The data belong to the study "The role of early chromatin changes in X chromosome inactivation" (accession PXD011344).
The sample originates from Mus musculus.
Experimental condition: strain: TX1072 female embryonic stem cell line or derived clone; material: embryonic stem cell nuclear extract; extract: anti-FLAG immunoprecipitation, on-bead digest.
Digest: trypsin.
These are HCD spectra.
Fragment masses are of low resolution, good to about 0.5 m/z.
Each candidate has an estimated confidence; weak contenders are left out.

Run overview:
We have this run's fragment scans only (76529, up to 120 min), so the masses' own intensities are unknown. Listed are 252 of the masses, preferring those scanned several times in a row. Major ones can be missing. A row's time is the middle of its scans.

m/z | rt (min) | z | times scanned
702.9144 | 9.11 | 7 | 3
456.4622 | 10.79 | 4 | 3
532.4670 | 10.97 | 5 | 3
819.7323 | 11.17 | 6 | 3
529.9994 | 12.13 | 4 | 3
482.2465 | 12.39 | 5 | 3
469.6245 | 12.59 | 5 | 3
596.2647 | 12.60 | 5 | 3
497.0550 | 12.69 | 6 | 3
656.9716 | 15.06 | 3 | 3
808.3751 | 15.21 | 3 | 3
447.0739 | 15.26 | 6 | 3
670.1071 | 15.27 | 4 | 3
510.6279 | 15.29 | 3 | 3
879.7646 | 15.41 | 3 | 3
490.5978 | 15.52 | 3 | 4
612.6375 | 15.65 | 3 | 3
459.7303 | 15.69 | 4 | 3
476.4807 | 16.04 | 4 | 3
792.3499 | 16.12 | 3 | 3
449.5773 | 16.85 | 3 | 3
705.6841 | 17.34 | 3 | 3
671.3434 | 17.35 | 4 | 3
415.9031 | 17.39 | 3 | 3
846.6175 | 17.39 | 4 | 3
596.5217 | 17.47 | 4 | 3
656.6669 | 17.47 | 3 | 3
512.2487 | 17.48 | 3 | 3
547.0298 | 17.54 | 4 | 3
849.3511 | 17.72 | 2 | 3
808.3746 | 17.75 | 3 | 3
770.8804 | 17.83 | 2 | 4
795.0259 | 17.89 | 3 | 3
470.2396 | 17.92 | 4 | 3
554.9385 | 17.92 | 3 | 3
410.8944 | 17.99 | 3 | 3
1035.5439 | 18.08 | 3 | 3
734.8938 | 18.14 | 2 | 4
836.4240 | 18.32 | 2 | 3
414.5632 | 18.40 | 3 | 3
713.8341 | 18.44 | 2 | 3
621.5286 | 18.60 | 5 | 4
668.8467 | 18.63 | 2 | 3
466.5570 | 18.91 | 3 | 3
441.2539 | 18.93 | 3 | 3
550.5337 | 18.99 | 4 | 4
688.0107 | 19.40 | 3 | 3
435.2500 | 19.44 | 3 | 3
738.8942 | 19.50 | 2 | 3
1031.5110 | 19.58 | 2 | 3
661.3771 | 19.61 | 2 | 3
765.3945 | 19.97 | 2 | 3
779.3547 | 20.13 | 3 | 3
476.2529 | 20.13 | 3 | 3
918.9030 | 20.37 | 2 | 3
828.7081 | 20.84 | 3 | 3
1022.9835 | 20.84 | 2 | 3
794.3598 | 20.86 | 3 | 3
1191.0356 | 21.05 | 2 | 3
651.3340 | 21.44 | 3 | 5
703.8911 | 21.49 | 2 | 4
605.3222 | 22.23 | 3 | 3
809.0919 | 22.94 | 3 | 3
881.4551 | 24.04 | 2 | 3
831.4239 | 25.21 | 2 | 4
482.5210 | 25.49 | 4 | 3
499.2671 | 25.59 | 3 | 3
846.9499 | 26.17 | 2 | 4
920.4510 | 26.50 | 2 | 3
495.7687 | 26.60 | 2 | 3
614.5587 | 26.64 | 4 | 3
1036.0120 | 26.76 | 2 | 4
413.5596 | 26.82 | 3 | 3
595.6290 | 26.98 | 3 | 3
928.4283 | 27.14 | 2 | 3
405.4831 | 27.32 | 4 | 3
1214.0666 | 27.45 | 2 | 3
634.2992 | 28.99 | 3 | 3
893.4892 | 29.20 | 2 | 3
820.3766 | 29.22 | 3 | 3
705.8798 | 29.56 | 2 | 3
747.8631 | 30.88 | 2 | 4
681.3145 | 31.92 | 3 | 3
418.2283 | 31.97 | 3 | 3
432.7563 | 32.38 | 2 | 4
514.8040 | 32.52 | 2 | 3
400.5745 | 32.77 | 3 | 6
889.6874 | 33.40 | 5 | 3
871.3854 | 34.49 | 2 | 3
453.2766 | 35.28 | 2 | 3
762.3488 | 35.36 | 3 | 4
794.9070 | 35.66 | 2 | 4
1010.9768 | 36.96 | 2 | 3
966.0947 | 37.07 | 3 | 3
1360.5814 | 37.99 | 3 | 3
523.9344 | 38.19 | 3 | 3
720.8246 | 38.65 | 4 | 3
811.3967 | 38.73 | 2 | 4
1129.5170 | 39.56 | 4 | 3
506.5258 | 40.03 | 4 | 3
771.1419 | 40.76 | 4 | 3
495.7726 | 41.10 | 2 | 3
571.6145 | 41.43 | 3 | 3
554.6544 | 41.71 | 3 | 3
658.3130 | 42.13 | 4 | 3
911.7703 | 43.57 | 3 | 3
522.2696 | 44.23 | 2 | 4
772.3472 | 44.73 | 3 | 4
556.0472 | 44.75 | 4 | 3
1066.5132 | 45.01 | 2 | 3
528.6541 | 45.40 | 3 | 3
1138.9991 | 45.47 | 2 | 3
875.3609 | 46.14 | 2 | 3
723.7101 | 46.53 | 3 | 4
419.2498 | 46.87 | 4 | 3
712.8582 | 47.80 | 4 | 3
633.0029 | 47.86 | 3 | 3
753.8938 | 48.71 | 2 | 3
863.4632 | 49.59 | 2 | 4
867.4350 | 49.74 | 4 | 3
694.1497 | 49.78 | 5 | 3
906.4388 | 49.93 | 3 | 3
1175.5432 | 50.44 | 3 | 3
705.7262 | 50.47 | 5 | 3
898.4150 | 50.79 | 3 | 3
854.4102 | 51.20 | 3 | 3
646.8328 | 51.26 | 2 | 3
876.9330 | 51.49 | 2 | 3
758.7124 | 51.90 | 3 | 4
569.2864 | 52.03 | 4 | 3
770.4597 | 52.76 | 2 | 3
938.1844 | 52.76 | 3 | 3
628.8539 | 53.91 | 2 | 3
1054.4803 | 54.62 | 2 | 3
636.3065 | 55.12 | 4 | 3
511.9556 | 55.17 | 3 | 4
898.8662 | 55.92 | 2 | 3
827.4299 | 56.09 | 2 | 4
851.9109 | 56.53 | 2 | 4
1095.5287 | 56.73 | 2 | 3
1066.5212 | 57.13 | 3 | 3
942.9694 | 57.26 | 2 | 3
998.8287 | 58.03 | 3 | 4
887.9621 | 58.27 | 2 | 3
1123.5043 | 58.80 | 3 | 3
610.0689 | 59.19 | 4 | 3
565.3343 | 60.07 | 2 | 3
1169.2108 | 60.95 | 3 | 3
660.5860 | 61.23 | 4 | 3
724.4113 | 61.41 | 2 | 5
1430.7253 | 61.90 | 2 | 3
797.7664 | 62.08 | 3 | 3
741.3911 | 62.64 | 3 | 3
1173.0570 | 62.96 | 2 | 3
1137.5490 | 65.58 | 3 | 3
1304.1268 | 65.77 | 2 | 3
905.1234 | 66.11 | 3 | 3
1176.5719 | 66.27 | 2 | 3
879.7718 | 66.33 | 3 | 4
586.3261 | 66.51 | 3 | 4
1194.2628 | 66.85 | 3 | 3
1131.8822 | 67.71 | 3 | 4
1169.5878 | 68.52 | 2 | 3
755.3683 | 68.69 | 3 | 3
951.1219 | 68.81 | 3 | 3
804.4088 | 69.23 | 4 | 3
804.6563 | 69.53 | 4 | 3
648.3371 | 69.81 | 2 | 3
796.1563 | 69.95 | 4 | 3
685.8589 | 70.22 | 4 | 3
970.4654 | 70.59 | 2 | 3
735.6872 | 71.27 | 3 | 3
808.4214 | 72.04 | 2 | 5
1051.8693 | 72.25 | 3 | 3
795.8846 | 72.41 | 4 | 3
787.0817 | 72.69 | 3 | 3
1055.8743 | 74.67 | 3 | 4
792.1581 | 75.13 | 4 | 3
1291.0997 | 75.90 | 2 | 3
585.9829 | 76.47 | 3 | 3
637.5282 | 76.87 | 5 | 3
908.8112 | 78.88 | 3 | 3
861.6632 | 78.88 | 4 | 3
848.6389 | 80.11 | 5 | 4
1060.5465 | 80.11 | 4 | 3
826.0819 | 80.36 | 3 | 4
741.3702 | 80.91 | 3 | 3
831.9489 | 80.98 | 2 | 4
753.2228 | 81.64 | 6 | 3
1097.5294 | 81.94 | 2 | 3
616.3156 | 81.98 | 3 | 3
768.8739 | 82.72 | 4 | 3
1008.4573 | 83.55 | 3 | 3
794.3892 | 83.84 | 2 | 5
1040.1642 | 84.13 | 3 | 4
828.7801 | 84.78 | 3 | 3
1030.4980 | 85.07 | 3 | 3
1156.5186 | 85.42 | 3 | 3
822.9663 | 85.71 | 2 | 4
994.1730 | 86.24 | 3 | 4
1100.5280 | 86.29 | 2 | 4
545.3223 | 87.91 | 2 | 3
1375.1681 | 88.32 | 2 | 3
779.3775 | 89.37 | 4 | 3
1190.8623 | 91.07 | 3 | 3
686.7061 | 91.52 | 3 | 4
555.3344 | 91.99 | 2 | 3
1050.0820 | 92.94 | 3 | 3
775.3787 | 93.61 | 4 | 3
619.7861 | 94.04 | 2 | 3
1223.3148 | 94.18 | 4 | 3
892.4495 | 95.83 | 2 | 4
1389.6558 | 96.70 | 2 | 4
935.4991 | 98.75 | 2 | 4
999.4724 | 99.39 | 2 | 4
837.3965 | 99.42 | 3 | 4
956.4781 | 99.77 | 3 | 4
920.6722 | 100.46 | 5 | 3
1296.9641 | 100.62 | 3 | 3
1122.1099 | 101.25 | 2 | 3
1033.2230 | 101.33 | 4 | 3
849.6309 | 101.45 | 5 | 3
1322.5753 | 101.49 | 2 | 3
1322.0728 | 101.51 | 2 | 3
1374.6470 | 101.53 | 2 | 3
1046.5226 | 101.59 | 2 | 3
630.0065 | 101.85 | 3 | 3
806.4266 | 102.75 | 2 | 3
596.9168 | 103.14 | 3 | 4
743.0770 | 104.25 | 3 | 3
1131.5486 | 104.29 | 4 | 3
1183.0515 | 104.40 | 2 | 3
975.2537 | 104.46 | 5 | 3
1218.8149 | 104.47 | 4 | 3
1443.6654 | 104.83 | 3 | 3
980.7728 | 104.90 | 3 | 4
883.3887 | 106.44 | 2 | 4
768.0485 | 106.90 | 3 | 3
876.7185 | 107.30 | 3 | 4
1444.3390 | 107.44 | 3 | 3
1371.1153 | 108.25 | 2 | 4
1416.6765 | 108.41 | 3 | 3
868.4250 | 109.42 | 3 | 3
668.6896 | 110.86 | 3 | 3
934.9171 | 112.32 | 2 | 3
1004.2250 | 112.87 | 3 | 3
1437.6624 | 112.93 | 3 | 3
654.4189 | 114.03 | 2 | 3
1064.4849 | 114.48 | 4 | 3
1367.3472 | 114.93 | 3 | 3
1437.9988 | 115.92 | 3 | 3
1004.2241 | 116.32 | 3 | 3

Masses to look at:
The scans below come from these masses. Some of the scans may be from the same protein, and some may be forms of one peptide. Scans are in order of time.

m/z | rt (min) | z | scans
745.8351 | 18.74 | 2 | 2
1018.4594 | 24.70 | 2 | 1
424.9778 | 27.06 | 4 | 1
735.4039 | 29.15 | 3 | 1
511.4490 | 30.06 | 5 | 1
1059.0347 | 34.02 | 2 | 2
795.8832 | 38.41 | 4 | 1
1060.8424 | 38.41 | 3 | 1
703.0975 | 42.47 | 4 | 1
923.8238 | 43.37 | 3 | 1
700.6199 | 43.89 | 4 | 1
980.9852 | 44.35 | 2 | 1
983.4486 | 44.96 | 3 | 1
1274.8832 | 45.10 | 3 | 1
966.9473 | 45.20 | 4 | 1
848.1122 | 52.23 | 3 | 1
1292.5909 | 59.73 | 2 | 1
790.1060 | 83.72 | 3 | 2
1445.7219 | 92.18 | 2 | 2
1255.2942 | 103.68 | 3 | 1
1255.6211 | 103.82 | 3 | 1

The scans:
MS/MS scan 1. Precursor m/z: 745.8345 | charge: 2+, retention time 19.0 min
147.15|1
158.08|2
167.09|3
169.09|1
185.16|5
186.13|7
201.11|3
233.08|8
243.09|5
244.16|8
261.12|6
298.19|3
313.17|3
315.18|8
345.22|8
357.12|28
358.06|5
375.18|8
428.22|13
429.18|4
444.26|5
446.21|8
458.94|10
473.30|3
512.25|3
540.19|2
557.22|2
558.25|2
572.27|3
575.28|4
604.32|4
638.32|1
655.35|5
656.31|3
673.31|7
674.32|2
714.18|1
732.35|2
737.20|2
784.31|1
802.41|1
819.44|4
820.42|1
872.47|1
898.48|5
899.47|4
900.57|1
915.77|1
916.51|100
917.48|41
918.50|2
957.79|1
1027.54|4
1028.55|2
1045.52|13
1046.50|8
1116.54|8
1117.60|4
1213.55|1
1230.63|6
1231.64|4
Ions assigned:
147.15: y1
233.08: a2
243.09: b2-H2O
244.16: y2
261.12: b2
345.22: y3
357.12: b3-H2O
375.18: b3
428.22: b4-H2O
446.21: b4
458.94: y8(2+)
473.30: y4
557.22: b5-H2O
558.25: b5-NH3
575.28: b5
604.32: y5
655.35: b6-NH3
656.31: b6-NH3 iso1
732.35: y6
819.44: y7
820.42: y7 iso1
898.48: y8-H2O
916.51: y8
917.48: y8 iso1
1027.54: y9-H2O
1045.52: y9
1046.50: y9 iso1
1116.54: y10
1117.60: y10 iso1
1230.63: y11
1231.64: y11 iso1
Call: EMNAEPSQMQTPK, probability 99%

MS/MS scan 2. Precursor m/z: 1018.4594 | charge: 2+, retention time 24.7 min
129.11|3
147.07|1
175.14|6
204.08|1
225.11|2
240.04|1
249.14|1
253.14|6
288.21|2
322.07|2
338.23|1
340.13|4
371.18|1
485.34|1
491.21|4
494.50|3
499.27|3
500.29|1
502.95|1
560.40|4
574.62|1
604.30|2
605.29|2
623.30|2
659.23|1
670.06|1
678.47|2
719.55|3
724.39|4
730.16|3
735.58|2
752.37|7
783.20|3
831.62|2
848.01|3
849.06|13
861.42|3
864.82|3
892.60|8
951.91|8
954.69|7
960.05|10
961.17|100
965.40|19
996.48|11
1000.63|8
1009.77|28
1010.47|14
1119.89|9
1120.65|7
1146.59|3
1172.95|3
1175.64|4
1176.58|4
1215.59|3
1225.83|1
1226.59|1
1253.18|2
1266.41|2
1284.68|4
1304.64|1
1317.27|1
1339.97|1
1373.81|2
Ions assigned:
175.14: y1
225.11: a2
253.14: b2
338.23: y2
340.13: b3
494.50: y3
623.30: y4
752.37: y5
849.06: y14(2+)
892.60: y15(2+)
961.17: y16(2+)
1009.77: parent-H2O(2+)
1215.59: y9
1284.68: b12
Call: DHSPTPSVFNSDEERYR, probability 99%

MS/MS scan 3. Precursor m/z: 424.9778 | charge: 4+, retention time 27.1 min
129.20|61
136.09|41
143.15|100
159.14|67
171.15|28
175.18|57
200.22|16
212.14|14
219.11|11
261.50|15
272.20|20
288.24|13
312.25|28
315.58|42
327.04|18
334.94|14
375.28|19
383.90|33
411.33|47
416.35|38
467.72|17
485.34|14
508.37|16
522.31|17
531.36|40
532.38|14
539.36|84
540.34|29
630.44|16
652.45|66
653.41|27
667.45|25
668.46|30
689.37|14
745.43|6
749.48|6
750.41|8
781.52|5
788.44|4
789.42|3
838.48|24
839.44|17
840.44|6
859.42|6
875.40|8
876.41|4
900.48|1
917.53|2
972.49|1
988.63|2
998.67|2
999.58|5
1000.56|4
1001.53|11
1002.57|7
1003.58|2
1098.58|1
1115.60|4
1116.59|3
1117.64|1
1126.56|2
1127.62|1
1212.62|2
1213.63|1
Ions assigned:
136.09: immonium Y
143.15: a2
159.14: immonium W
171.15: b2
175.18: y1
312.25: y2
327.04: y5(2+)
334.94: y7(3+)
411.33: y3
485.34: b5
508.37: b13(3+)
522.31: y4-NH3
539.36: y4
540.34: y4 iso1
652.45: y5
653.41: y5 iso1
838.48: y6
859.42: b8
1001.53: y7
1002.57: y7 iso1
1115.60: y8
1116.59: y8 iso1
1212.62: y9
1213.63: y9 iso1
Call: AVAKDPNYWIQVHR, probability 99%

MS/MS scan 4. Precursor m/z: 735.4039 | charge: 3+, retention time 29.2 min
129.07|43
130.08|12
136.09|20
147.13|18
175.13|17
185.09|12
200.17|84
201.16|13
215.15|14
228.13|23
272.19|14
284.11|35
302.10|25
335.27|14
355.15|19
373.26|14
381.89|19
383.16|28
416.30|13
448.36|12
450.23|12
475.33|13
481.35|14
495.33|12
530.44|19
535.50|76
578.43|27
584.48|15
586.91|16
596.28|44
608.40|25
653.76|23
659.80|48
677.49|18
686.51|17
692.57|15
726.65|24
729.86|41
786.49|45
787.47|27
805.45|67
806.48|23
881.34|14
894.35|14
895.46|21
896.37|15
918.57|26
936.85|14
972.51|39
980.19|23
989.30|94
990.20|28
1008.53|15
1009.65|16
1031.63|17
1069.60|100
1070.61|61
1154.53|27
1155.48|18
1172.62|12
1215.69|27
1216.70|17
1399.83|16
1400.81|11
Ions assigned:
129.07: y1-H2O
147.13: y1
200.17: a2
228.13: b2
335.27: y3
578.43: b11-H2O(2+)
608.40: y11(2+)
659.80: y18(3+)
677.49: b6
805.45: y7 or b7
918.57: y8
972.51: b9-NH3
980.19: y18-H2O(2+)
989.30: y18(2+)
1031.63: y9
1215.69: y11
1216.70: y11 iso1
1399.83: y13 or b13
Call: NLPSHKQPSPSLITQLQSTK, probability 90%

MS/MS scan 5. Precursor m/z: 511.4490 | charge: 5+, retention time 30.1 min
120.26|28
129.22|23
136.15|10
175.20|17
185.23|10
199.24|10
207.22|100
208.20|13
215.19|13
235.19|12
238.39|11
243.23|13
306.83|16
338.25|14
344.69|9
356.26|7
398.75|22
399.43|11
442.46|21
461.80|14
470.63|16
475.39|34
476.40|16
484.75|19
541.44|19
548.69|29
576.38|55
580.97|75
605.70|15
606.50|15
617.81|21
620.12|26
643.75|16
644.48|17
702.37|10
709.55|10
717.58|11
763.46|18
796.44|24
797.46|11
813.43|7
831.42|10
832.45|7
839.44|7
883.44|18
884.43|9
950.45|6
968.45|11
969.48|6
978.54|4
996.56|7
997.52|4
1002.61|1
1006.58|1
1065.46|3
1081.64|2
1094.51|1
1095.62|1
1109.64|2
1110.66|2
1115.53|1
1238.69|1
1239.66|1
Ions assigned:
120.26: immonium F
136.15: immonium Y
175.20: y1
207.22: a2
235.19: b2
238.39: y3(2+)
306.83: y4(2+)
338.25: y2
398.75: y6(2+)
442.46: y7(2+)
475.39: y3
620.12: y10(2+)
796.44: y6
797.46: y6 iso1
883.44: y7
884.43: y7 iso1
950.45: b8
978.54: y8-H2O
996.56: y8
997.52: y8 iso1
1065.46: b9
1109.64: y9
1110.66: y9 iso1
1238.69: y10
1239.66: y10 iso1
Call: SFESVDREDHIELLSPSHHYR, probability 99%

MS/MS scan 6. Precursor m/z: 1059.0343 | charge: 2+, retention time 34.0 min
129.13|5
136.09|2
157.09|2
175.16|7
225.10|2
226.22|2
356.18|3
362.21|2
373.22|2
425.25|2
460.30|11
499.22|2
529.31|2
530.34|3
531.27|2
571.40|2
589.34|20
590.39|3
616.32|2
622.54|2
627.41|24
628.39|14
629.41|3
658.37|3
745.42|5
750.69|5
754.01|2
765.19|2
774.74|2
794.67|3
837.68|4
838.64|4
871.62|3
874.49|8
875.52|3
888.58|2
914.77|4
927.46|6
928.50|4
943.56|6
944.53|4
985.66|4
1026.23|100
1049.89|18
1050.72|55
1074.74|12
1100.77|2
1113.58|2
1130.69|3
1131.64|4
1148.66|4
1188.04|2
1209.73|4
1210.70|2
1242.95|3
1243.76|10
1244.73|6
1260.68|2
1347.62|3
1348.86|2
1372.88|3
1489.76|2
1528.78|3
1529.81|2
Ions assigned:
129.13: a1
136.09: immonium Y
175.16: y1
356.18: y3-NH3
373.22: y3
460.30: y4
589.34: y5
590.39: y5 iso1
874.49: y8
875.52: y8 iso1
927.46: b8-NH3
944.53: b8
1049.89: parent-H2O(2+)
1243.76: b11
1244.73: b11 iso1
1260.68: y12
1528.78: b14
1529.81: b14 iso1
Call: RISHSLYSGIEGLDESPTR, probability 90%

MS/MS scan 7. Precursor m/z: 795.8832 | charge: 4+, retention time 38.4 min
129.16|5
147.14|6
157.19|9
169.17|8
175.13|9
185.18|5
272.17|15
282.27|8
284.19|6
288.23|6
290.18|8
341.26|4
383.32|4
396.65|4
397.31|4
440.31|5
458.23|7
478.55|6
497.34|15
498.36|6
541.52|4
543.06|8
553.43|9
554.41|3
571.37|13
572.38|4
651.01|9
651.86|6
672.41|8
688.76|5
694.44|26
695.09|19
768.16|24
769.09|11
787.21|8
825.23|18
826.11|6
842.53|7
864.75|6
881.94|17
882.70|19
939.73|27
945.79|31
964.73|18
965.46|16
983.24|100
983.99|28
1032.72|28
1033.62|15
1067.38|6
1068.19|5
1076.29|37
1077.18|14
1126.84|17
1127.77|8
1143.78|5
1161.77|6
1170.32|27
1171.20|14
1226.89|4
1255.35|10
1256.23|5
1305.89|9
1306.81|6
Ions assigned:
147.14: a2
157.19: y1-H2O or b2-H2O
175.13: y1 or b2
272.17: b3-H2O
290.18: b3
440.31: b5-H2O
458.23: b5
478.55: y8(2+)
543.06: y9(2+)
571.37: b6
572.38: b6 iso1
651.01: y11(2+)
672.41: b7
688.76: y18(3+)
694.44: y12(2+)
768.16: y13(2+)
825.23: y14(2+)
842.53: b9
881.94: y15(2+)
939.73: y16(2+)
964.73: y27(3+)
983.24: y17(2+)
1032.72: y18(2+)
1076.29: y19(2+)
1126.84: y20(2+)
1170.32: y21(2+)
1226.89: y22(2+)
1255.35: y23(2+)
1305.89: y24(2+)
Call: SSDPALTGLSTSVSDNNFSSEEPSRKNPTR, probability 99%

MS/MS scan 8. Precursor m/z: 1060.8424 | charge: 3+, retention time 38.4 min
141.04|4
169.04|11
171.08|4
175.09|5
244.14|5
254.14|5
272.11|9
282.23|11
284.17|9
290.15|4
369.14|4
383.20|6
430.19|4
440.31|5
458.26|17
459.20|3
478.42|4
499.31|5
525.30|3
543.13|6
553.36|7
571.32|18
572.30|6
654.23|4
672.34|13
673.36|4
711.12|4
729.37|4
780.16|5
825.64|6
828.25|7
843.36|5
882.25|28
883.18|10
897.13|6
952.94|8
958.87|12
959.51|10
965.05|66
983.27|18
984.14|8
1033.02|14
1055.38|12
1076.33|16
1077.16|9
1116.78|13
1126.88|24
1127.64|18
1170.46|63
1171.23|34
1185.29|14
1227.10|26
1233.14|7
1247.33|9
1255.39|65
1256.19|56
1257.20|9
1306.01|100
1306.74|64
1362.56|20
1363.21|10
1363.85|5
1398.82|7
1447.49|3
Same neutral mass as scan 7, at another charge and at about the same time. The peaks in common include scan 7's y8(2+), y15(2+), y17(2+), y19(2+), y20(2+), y21(2+), y23(2+) and y24(2+).
Ions assigned:
244.14: y4(2+)
272.11: b3-H2O
290.15: b3
369.14: b4-H2O
440.31: b5-H2O
458.26: b5
459.20: b5 iso1
478.42: y8(2+)
553.36: b6-H2O
571.32: b6
572.30: b6 iso1
654.23: b7-H2O
672.34: b7
673.36: b7 iso1
729.37: b8
882.25: y15(2+)
983.27: y17(2+)
1076.33: y19(2+)
1126.88: y20(2+)
1170.46: y21(2+)
1255.39: y23(2+)
1306.01: y24(2+)
1362.56: y25(2+)
Call: SSDPALTGLSTSVSDNNFSSEEPSRKNPTR, probability 99%

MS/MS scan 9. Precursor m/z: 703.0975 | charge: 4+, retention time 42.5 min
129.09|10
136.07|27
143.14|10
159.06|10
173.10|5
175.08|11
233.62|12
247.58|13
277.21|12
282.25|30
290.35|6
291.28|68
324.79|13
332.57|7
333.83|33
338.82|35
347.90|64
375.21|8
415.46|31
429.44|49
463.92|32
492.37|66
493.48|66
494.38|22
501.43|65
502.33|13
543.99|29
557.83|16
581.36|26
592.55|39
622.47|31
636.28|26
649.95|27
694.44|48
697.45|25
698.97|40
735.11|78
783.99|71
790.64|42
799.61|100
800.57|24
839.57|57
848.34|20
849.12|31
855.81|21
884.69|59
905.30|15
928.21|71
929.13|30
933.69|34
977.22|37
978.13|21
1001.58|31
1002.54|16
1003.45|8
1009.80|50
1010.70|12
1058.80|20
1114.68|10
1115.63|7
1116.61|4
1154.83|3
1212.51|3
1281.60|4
Ions assigned:
129.09: a1
136.07: immonium Y
175.08: y1
247.58: b4(2+)
291.28: b5(2+)
347.90: b6(2+)
375.21: y3
429.44: b7(2+)
493.48: y9(2+)
501.43: b9(2+)
557.83: b10(2+)
581.36: b5
592.55: y11-H3PO4(2+)
622.47: b11(2+)
649.95: y12-H3PO4(2+)
694.44: b6
735.11: y14-H3PO4(2+)
783.99: y14(2+)
799.61: y15-H3PO4(2+)
848.34: y15(2+)
884.69: y17-H3PO4(2+)
905.30: y16(2+)
928.21: y18-H3PO4(2+)
933.69: y17(2+)
977.22: y18(2+)
1001.58: b9
1002.54: b9 iso1
1009.80: y19-H3PO4(2+)
1058.80: y19(2+)
1114.68: b10
1115.63: b10 iso1
1281.60: y11
Call: RISHSLYSGIEGLDES[Phospho]PTRNAALSR, probability 95%

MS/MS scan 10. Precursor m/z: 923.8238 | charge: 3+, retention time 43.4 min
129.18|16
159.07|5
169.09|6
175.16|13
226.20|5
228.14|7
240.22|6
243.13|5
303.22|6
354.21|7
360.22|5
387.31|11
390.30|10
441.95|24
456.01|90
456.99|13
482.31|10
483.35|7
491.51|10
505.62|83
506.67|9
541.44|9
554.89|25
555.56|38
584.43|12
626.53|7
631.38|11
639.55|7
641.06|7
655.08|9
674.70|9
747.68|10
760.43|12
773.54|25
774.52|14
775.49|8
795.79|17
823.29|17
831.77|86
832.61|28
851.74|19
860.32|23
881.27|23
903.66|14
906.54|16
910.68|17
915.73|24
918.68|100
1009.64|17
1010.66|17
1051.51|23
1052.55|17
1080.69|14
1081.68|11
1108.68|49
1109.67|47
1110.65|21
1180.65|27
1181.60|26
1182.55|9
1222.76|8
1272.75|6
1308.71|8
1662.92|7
Ions assigned:
159.07: immonium W
175.16: y1
228.14: b2
303.22: y2
387.31: b6(2+)
390.30: y3
456.01: b7(2+)
505.62: b8(2+)
554.89: b9(2+) or y14(3+)
626.53: b5
631.38: y5
655.08: y10(2+)
674.70: b12(2+)
747.68: y12(2+)
760.43: y6
773.54: b6
774.52: b6 iso1
795.79: b14(2+)
823.29: b21(3+) or y14-NH3(2+)
831.77: y14(2+)
860.32: b15(2+)
881.27: y15(2+)
906.54: y7-NH3
910.68: b7
1009.64: b8
1051.51: y8
1052.55: y8 iso1
1080.69: a9
1108.68: b9
1180.65: y9
1308.71: y10
Call: ARVIWFHVVPAANKEQYEQLSQR, probability 99%

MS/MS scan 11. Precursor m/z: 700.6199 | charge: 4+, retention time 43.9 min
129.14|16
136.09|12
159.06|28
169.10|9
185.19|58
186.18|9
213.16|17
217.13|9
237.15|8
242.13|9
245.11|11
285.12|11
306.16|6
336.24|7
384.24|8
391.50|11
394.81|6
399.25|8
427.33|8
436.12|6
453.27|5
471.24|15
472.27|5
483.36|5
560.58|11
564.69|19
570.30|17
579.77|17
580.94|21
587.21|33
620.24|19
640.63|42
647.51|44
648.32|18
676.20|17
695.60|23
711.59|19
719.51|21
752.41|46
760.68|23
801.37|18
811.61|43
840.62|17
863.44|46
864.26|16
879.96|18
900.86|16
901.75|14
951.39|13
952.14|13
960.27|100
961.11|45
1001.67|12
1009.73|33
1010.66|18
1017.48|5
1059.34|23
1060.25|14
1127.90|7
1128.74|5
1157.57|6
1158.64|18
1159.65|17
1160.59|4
Ions assigned:
129.14: y1-H2O
136.09: immonium Y
159.06: immonium W
185.19: a2
213.16: b2
399.25: b3
640.63: y16(3+)
647.51: y5
648.32: y5 iso1
719.51: y11(2+)
752.41: y19(3+)
760.68: y6
801.37: y20(3+) or b14-H2O(2+)
840.62: y13(2+)
863.44: y21(3+) or b7-H2O
900.86: y22(3+)
960.27: y16(2+)
1009.73: y17(2+)
1017.48: y8
1059.34: y18(2+)
1127.90: y19(2+)
Call: VIWFHVVPAANKEQYEQLSQREK, probability 99%

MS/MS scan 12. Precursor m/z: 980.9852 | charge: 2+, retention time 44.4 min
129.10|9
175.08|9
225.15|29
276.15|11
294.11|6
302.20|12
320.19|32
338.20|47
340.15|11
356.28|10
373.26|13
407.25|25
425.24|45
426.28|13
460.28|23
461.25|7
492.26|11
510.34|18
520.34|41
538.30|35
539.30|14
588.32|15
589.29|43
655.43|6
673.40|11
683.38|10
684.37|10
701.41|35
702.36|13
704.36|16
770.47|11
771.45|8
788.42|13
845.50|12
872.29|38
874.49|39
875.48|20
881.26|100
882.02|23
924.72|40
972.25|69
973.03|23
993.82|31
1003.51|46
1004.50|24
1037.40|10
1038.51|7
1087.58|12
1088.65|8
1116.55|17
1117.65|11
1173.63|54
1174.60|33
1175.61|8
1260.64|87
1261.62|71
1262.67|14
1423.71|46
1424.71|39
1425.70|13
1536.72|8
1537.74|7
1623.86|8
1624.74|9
Against scan 6, this peptide measures about 156.10 Da lighter. Recurring here: that scan's y1, y3, y4, y5, y8 and y12. Moved by the same mass: scan 6's b8 to 788.42 (b7 here), b11 to 1087.58 (b10 here).
Ions assigned:
175.08: y1
276.15: y2
320.19: b3-H2O
338.20: b3
356.28: y3-NH3
373.26: y3
407.25: b4-H2O
425.24: b4
426.28: b4 iso1
460.28: y4
461.25: y4 iso1
510.34: a5
520.34: b5-H2O
538.30: b5
539.30: b5 iso1
589.29: y5
673.40: a6
683.38: b6-H2O
701.41: b6
702.36: b6 iso1
704.36: y6
770.47: b7-H2O
788.42: b7
845.50: b8
874.49: y8
875.48: y8 iso1
881.26: y16(2+)
924.72: y17(2+)
972.25: parent-H2O(2+)
1003.51: y9
1004.50: y9 iso1
1087.58: b10
1088.65: b10 iso1
1116.55: y10
1117.65: y10 iso1
1173.63: y11
1174.60: y11 iso1
1260.64: y12
1261.62: y12 iso1
1423.71: y13
1424.71: y13 iso1
1536.72: y14
1537.74: y14 iso1
1623.86: y15
1624.74: y15 iso1
Call: ISHSLYSGIEGLDESPTR, probability 99%

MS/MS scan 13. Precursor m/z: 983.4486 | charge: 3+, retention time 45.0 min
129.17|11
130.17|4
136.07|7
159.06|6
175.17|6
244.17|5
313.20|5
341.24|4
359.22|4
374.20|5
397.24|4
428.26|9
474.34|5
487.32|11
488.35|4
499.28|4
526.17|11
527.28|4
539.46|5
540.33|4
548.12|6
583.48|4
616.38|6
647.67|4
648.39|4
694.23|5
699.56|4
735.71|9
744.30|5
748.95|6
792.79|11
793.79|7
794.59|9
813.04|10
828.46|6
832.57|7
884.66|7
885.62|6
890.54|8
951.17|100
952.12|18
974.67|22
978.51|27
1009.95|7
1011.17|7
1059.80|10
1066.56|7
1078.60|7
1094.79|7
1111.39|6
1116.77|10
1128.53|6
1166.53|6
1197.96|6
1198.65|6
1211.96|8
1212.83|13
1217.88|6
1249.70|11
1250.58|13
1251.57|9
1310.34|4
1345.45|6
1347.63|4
Ions assigned:
129.17: a1 or y1-H2O
244.17: y4(2+)
313.20: b3-H3PO4
428.26: b4-H3PO4
487.32: y4
488.35: y4 iso1
526.17: b4
527.28: b4 iso1
583.48: b11(2+)
616.38: y5
694.23: b6
748.95: y13(2+)
832.57: y7
951.17: parent-H3PO4(3+)
1009.95: b20-H3PO4(2+)
1066.56: y9
1078.60: b10
1211.96: y23(2+)
1249.70: b12-NH3
1347.63: y26-H3PO4(2+)
Call: RS[Phospho]SDPALTGLSTSVSDNNFSSEEPSRK, probability 55% / RSS[Phospho]DPALTGLSTSVSDNNFSSEEPSRK, probability 40%

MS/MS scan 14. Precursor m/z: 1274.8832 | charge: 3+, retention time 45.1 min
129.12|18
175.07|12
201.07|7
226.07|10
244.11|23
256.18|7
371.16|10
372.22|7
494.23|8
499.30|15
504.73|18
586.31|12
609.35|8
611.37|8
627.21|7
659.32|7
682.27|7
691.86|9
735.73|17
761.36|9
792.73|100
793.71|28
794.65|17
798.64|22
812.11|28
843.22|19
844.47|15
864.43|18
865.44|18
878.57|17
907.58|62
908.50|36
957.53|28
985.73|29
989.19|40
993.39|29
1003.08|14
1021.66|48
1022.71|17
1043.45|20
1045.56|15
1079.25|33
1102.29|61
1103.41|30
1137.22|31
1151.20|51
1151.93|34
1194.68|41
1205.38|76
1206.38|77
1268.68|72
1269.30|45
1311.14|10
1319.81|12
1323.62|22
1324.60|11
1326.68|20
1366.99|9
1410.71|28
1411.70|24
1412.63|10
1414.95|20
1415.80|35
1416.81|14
Ions assigned:
175.07: y1
256.18: b3
371.16: b4
499.30: b5
504.73: y9(2+)
586.31: b6
627.21: y11(2+)
682.27: y12-H2O(2+)
761.36: y7-NH3
798.64: y14(2+)
864.43: b8
907.58: y8
908.50: y8 iso1
1021.66: y18(2+)
1079.25: y19(2+) or y28(3+)
1151.20: y30(3+)
1319.81: b12
1366.99: y24(2+)
1414.95: y25(2+)
Call: AAIDKSYDKPMVDDDDEGMETLEEDTEESSRSGR at M+2, probability 90%

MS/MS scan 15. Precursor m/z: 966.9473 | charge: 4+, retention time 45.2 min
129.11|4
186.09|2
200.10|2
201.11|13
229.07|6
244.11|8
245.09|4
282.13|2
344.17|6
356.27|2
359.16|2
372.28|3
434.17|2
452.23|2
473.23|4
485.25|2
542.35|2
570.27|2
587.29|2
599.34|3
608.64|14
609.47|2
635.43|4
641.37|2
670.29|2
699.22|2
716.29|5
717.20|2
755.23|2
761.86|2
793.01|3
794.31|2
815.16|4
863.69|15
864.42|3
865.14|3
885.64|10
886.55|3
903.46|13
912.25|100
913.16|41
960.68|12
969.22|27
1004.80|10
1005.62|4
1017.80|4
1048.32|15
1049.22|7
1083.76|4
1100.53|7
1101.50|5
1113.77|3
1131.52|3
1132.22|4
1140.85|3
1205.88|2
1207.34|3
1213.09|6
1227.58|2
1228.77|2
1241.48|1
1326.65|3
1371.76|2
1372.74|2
Ions assigned:
129.11: y1-H2O
201.11: a2
229.07: b2
244.11: y2
344.17: b3
372.28: y3
473.23: b4
542.35: y5
570.27: b5-NH3
587.29: b5
599.34: y6
608.64: y18(3+)
716.29: b6
717.20: b6 iso1
793.01: b13(2+)
863.69: y17(2+)
885.64: b15(2+)
903.46: y18-NH3(2+) or y18-H2O(2+)
912.25: y18(2+)
960.68: y19-NH3(2+)
969.22: y19(2+)
1004.80: y20(2+)
1048.32: y21(2+)
1083.76: y22(2+)
1100.53: b9
1101.50: b9 iso1
1326.65: b11
Call: DLDENEVERPEEENASANPPSGIEEEAAENGVAKPK at M+1, probability 40% / DLDENEVERPEEENASANPPSGIEEEAAEN[Deamidated]GVAKPK, probability 20% / DLDENEVERPEEENASAN[Deamidated]PPSGIEEEAAENGVAKPK, probability 10% / DLDENEVER[Deamidated]PEEENASANPPSGIEEEAAENGVAKPK, probability 10% / none of these, probability 20%

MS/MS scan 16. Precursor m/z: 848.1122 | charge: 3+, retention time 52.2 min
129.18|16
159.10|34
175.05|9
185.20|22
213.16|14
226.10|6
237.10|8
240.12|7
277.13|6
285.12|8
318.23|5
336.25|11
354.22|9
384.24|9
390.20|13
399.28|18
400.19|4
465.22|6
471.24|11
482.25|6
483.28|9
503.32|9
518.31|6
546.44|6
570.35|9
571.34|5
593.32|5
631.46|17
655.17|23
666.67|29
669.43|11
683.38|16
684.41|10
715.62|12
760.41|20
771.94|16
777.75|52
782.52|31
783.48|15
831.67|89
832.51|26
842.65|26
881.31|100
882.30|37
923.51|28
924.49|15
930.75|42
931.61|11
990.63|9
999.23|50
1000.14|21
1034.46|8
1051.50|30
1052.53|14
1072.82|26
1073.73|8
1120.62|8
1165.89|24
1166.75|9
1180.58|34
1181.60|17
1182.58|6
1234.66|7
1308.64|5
Against scan 10, this peptide measures about 227.13 Da lighter. The peaks in common include scan 10's y5, y6, y8, y9, y10, y10(2+), y14(2+) and y15(2+). Shifted by that mass: scan 10's b5 to 399.28 (b3 here), b6 to 546.44 (b4 here), b7 to 683.38 (b5 here), b8 to 782.52 (b6 here).
Ions assigned:
159.10: immonium W
175.05: y1
185.20: a2
213.16: b2
285.12: y2-H2O
390.20: y3
399.28: b3
400.19: b3 iso1
503.32: y4
518.31: a4
546.44: b4
631.46: y5
655.17: y10(2+)
666.67: y17(3+)
683.38: b5
715.62: y18(3+)
760.41: y6
777.75: y19(3+)
782.52: b6
783.48: b6 iso1
831.67: y14(2+)
881.31: y15(2+)
923.51: y7
924.49: y7 iso1
930.75: y16(2+)
999.23: y17(2+)
1034.46: y8-NH3
1051.50: y8
1052.53: y8 iso1
1072.82: y18(2+)
1120.62: b10 or b19(2+)
1165.89: y19(2+)
1180.58: y9
1181.60: y9 iso1
1234.66: b11
1308.64: y10
Call: VIWFHVVPAANKEQYEQLSQR, probability 99%

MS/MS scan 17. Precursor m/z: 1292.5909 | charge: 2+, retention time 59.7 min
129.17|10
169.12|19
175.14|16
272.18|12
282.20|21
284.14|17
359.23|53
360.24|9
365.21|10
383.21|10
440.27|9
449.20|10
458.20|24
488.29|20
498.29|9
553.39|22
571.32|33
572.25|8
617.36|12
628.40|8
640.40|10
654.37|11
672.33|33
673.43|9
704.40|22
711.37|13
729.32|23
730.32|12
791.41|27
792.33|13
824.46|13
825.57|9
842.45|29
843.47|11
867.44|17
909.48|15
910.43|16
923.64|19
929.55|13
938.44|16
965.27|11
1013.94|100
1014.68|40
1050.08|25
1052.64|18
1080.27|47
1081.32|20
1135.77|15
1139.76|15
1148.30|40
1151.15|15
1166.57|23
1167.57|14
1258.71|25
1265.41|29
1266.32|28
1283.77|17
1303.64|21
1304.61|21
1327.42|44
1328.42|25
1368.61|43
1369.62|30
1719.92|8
Compared with scan 7, this peptide measures about 596.34 Da lighter. The peaks in common include scan 7's b5, b6, b7 and b9.
Ions assigned:
175.14: b2 or y1
272.18: b3-H2O
359.23: y3
360.24: y3 iso1
440.27: b5-H2O
458.20: b5
488.29: y4
553.39: b6-H2O
571.32: b6
572.25: b6 iso1
617.36: y5
654.37: b7-H2O
672.33: b7
673.43: b7 iso1
704.40: y6
711.37: b8-H2O
729.32: b8
730.32: b8 iso1
791.41: y7
792.33: y7 iso1
824.46: b9-H2O
825.57: b9-H2O iso1
842.45: b9
843.47: b9 iso1
929.55: b10
938.44: y8
1052.64: y9
1148.30: y22(2+)
1166.57: y10
1167.57: y10 iso1
1283.77: parent-H2O(2+)
1303.64: b14
1304.61: b14 iso1
1368.61: y12
1369.62: y12 iso1
Call: SSDPALTGLSTSVSDNNFSSEEPSR, probability 99%

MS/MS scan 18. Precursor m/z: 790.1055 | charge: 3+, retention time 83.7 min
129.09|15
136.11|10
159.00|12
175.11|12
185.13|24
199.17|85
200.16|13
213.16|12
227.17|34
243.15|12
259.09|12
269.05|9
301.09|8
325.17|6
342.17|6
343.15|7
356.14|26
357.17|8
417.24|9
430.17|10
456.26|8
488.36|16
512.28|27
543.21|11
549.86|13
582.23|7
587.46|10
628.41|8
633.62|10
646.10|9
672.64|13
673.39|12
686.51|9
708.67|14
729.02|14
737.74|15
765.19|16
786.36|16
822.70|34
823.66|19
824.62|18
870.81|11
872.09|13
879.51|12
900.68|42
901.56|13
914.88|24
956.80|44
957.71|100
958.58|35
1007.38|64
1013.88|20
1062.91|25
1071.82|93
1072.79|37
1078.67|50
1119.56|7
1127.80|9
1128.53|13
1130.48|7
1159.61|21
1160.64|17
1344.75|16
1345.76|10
Ions assigned:
175.11: y1
199.17: a2
227.17: b2
356.14: b3
357.17: b3 iso1
430.17: y11(3+)
488.36: y4
587.46: y5
686.51: y6
708.67: y13(2+)
765.19: y14(2+)
822.70: y15(2+)
872.09: y16(2+)
900.68: y17(2+)
957.71: y18(2+)
1007.38: y19(2+)
1071.82: y20(2+)
1128.53: y21(2+)
1159.61: y10
1160.64: y10 iso1
1344.75: y12
1345.76: y12 iso1
Call: LIEVNGVDLAGKSQEEVVSLLR, probability 99%

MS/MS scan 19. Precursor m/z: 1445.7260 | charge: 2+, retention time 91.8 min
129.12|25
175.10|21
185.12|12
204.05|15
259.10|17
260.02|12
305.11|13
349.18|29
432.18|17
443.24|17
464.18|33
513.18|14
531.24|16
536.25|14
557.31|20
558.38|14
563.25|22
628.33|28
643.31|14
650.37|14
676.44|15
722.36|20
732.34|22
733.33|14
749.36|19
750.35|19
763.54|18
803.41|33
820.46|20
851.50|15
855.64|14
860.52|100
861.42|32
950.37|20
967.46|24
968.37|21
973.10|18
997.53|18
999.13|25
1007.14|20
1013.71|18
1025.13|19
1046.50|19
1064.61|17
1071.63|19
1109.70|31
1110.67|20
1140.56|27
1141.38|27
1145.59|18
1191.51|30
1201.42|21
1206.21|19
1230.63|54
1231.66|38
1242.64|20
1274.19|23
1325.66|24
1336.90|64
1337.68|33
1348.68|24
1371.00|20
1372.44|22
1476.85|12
Ions assigned:
129.12: y1-H2O
349.18: y3
464.18: y4
536.25: b5
563.25: y5
650.37: b6
676.44: y6
732.34: b7-NH3
749.36: b7
763.54: y7
803.41: b8-NH3
820.46: b8
860.52: y8
861.42: y8 iso1
950.37: b9-NH3
967.46: b9
1046.50: y9 or b10-H2O
1064.61: b10 or b20(2+)
1071.63: y20(2+)
1201.42: b11
1230.63: y11
1231.66: y11 iso1
1336.90: y25(2+)
Call: AFPYGNVAFPHLTSSAPSWPSLVDTTK, probability 99%

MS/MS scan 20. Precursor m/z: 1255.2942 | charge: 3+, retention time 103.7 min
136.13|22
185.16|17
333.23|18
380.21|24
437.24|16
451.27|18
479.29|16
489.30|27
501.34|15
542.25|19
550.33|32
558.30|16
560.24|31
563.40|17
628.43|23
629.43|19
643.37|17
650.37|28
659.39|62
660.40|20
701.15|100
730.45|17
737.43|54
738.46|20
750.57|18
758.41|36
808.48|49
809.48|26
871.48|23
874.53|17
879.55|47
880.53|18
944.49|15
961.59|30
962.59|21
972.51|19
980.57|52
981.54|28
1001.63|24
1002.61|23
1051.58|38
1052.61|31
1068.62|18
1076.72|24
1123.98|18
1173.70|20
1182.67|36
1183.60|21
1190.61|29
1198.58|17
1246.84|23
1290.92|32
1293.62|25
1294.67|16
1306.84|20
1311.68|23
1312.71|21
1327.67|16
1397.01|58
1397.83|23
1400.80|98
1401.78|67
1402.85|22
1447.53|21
Ions assigned:
333.23: y3
489.30: y5
542.25: b5-H2O
560.24: b5
659.39: y7 or b6
701.15: y15(2+)
730.45: y8
758.41: b7
808.48: y23(3+)
871.48: b8
874.53: y10
961.59: y11
962.59: y11 iso1
972.51: b9
1051.58: b10-H2O
1052.61: b10-H2O iso1
1068.62: b19(2+)
1076.72: y12
1173.70: b21-H2O(2+) or y13-NH3
1182.67: b21(2+)
1190.61: y13
1290.92: y25(2+)
1397.01: y27(2+)
1400.80: y15
1401.78: y15 iso1
1447.53: y28(2+)
Call: AEDEDVVLTPDGTREFLTFEVPLNDSGSAGLGVSVK, probability 90%

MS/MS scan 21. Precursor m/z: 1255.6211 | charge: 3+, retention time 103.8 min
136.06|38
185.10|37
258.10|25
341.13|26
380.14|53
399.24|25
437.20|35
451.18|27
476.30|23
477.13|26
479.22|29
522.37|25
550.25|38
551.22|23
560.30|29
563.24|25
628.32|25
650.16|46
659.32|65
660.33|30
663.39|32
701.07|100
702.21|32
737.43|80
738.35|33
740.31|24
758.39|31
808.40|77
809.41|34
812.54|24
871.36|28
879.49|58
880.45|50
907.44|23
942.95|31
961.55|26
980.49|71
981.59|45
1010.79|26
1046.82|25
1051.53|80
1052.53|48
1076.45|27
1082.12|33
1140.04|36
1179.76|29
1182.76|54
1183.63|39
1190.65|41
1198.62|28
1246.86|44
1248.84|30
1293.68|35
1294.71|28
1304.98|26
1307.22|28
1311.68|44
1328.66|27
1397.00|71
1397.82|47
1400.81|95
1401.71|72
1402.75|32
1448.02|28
Ions assigned:
560.30: b5
659.32: b6 or y7
701.07: y15(2+)
740.31: b7-H2O
758.39: b7
808.40: y23(3+)
871.36: b8
961.55: y11
1051.53: b10-H2O
1052.53: b10-H2O iso1
1076.45: y12
1182.76: b21(2+)
1190.65: y13
1397.00: y27(2+)
1400.81: y15
1401.71: y15 iso1
Call: AEDEDVVLTPDGTREFLTFEVPLNDSGSAGLGVSVK at M+1, probability 25% / AEDEDVVLTPDGTR[Deamidated]EFLTFEVPLNDSGSAGLGVSVK, probability 5% / AEDEDVVLTPDGTREFLTFEVPLN[Deamidated]DSGSAGLGVSVK, probability 5% / none of these, probability 65%

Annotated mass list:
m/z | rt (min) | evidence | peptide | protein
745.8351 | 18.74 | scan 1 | EMNAEPSQMQTPK | Pard3
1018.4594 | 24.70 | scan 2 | DHSPTPSVFNSDEERYR | Fip1l1
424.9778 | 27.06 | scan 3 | AVAKDPNYWIQVHR | Pard3
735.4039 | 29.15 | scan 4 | NLPSHKQPSPSLITQLQSTK | Hunk
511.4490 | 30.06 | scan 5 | SFESVDREDHIELLSPSHHYR | Hunk
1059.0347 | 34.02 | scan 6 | RISHSLYSGIEGLDESPTR | Pard3
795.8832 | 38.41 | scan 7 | SSDPALTGLSTSVSDNNFSSEEPSRKNPTR | Pard3
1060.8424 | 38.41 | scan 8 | SSDPALTGLSTSVSDNNFSSEEPSRKNPTR | Pard3
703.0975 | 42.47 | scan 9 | RISHSLYSGIEGLDES[Phospho]PTRNAALSR | Pard3
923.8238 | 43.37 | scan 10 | ARVIWFHVVPAANKEQYEQLSQR | Pard3
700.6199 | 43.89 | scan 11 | VIWFHVVPAANKEQYEQLSQREK | Pard3
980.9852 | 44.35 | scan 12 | ISHSLYSGIEGLDESPTR | Pard3
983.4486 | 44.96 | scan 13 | RS[Phospho]SDPALTGLSTSVSDNNFSSEEPSRK (site uncertain) | Pard3
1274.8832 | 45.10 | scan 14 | AAIDKSYDKPMVDDDDEGMETLEEDTEESSRSGR at M+2 | Pard3
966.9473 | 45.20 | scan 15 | DLDENEVERPEEENASANPPSGIEEEAAENGVAKPK at M+1 (only a guess) | Fip1l1, if the peptide is right
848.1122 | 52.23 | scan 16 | VIWFHVVPAANKEQYEQLSQR | Pard3
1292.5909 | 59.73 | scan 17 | SSDPALTGLSTSVSDNNFSSEEPSR | Pard3
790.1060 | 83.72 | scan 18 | LIEVNGVDLAGKSQEEVVSLLR | Pard3
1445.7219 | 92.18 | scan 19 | AFPYGNVAFPHLTSSAPSWPSLVDTTK | Fip1l1
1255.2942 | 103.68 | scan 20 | AEDEDVVLTPDGTREFLTFEVPLNDSGSAGLGVSVK | Pard3
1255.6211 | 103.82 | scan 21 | AEDEDVVLTPDGTREFLTFEVPLNDSGSAGLGVSVK at M+1 (only a guess) | Pard3, if the peptide is right

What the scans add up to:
- Scans 1, 3, 6, 7, 8, 9, 10, 11, 12, 13, 14, 16, 17, 18 and 20: 14 peptides of Partitioning defective 3 homolog (Pard3, Q99NH2). These scans cover residues 37-50, 142-172, 350-374, 511-532, 555-567, 571-606, 713-737 and 923-956 of its 1333 residues. Scan 21 may belong here too.
- Scans 2 and 19: 2 peptides of Pre-mRNA 3'-end-processing factor FIP1 (Fip1l1, Q9D824). These scans cover residues 408-434 and 477-493 of its 581 residues. Scan 15 may belong here too.
- Scans 4 and 5: 2 peptides of Hormonally up-regulated neu tumor-associated kinase (Hunk, O88866). These scans cover residues 460-479 and 561-581 of its 714 residues.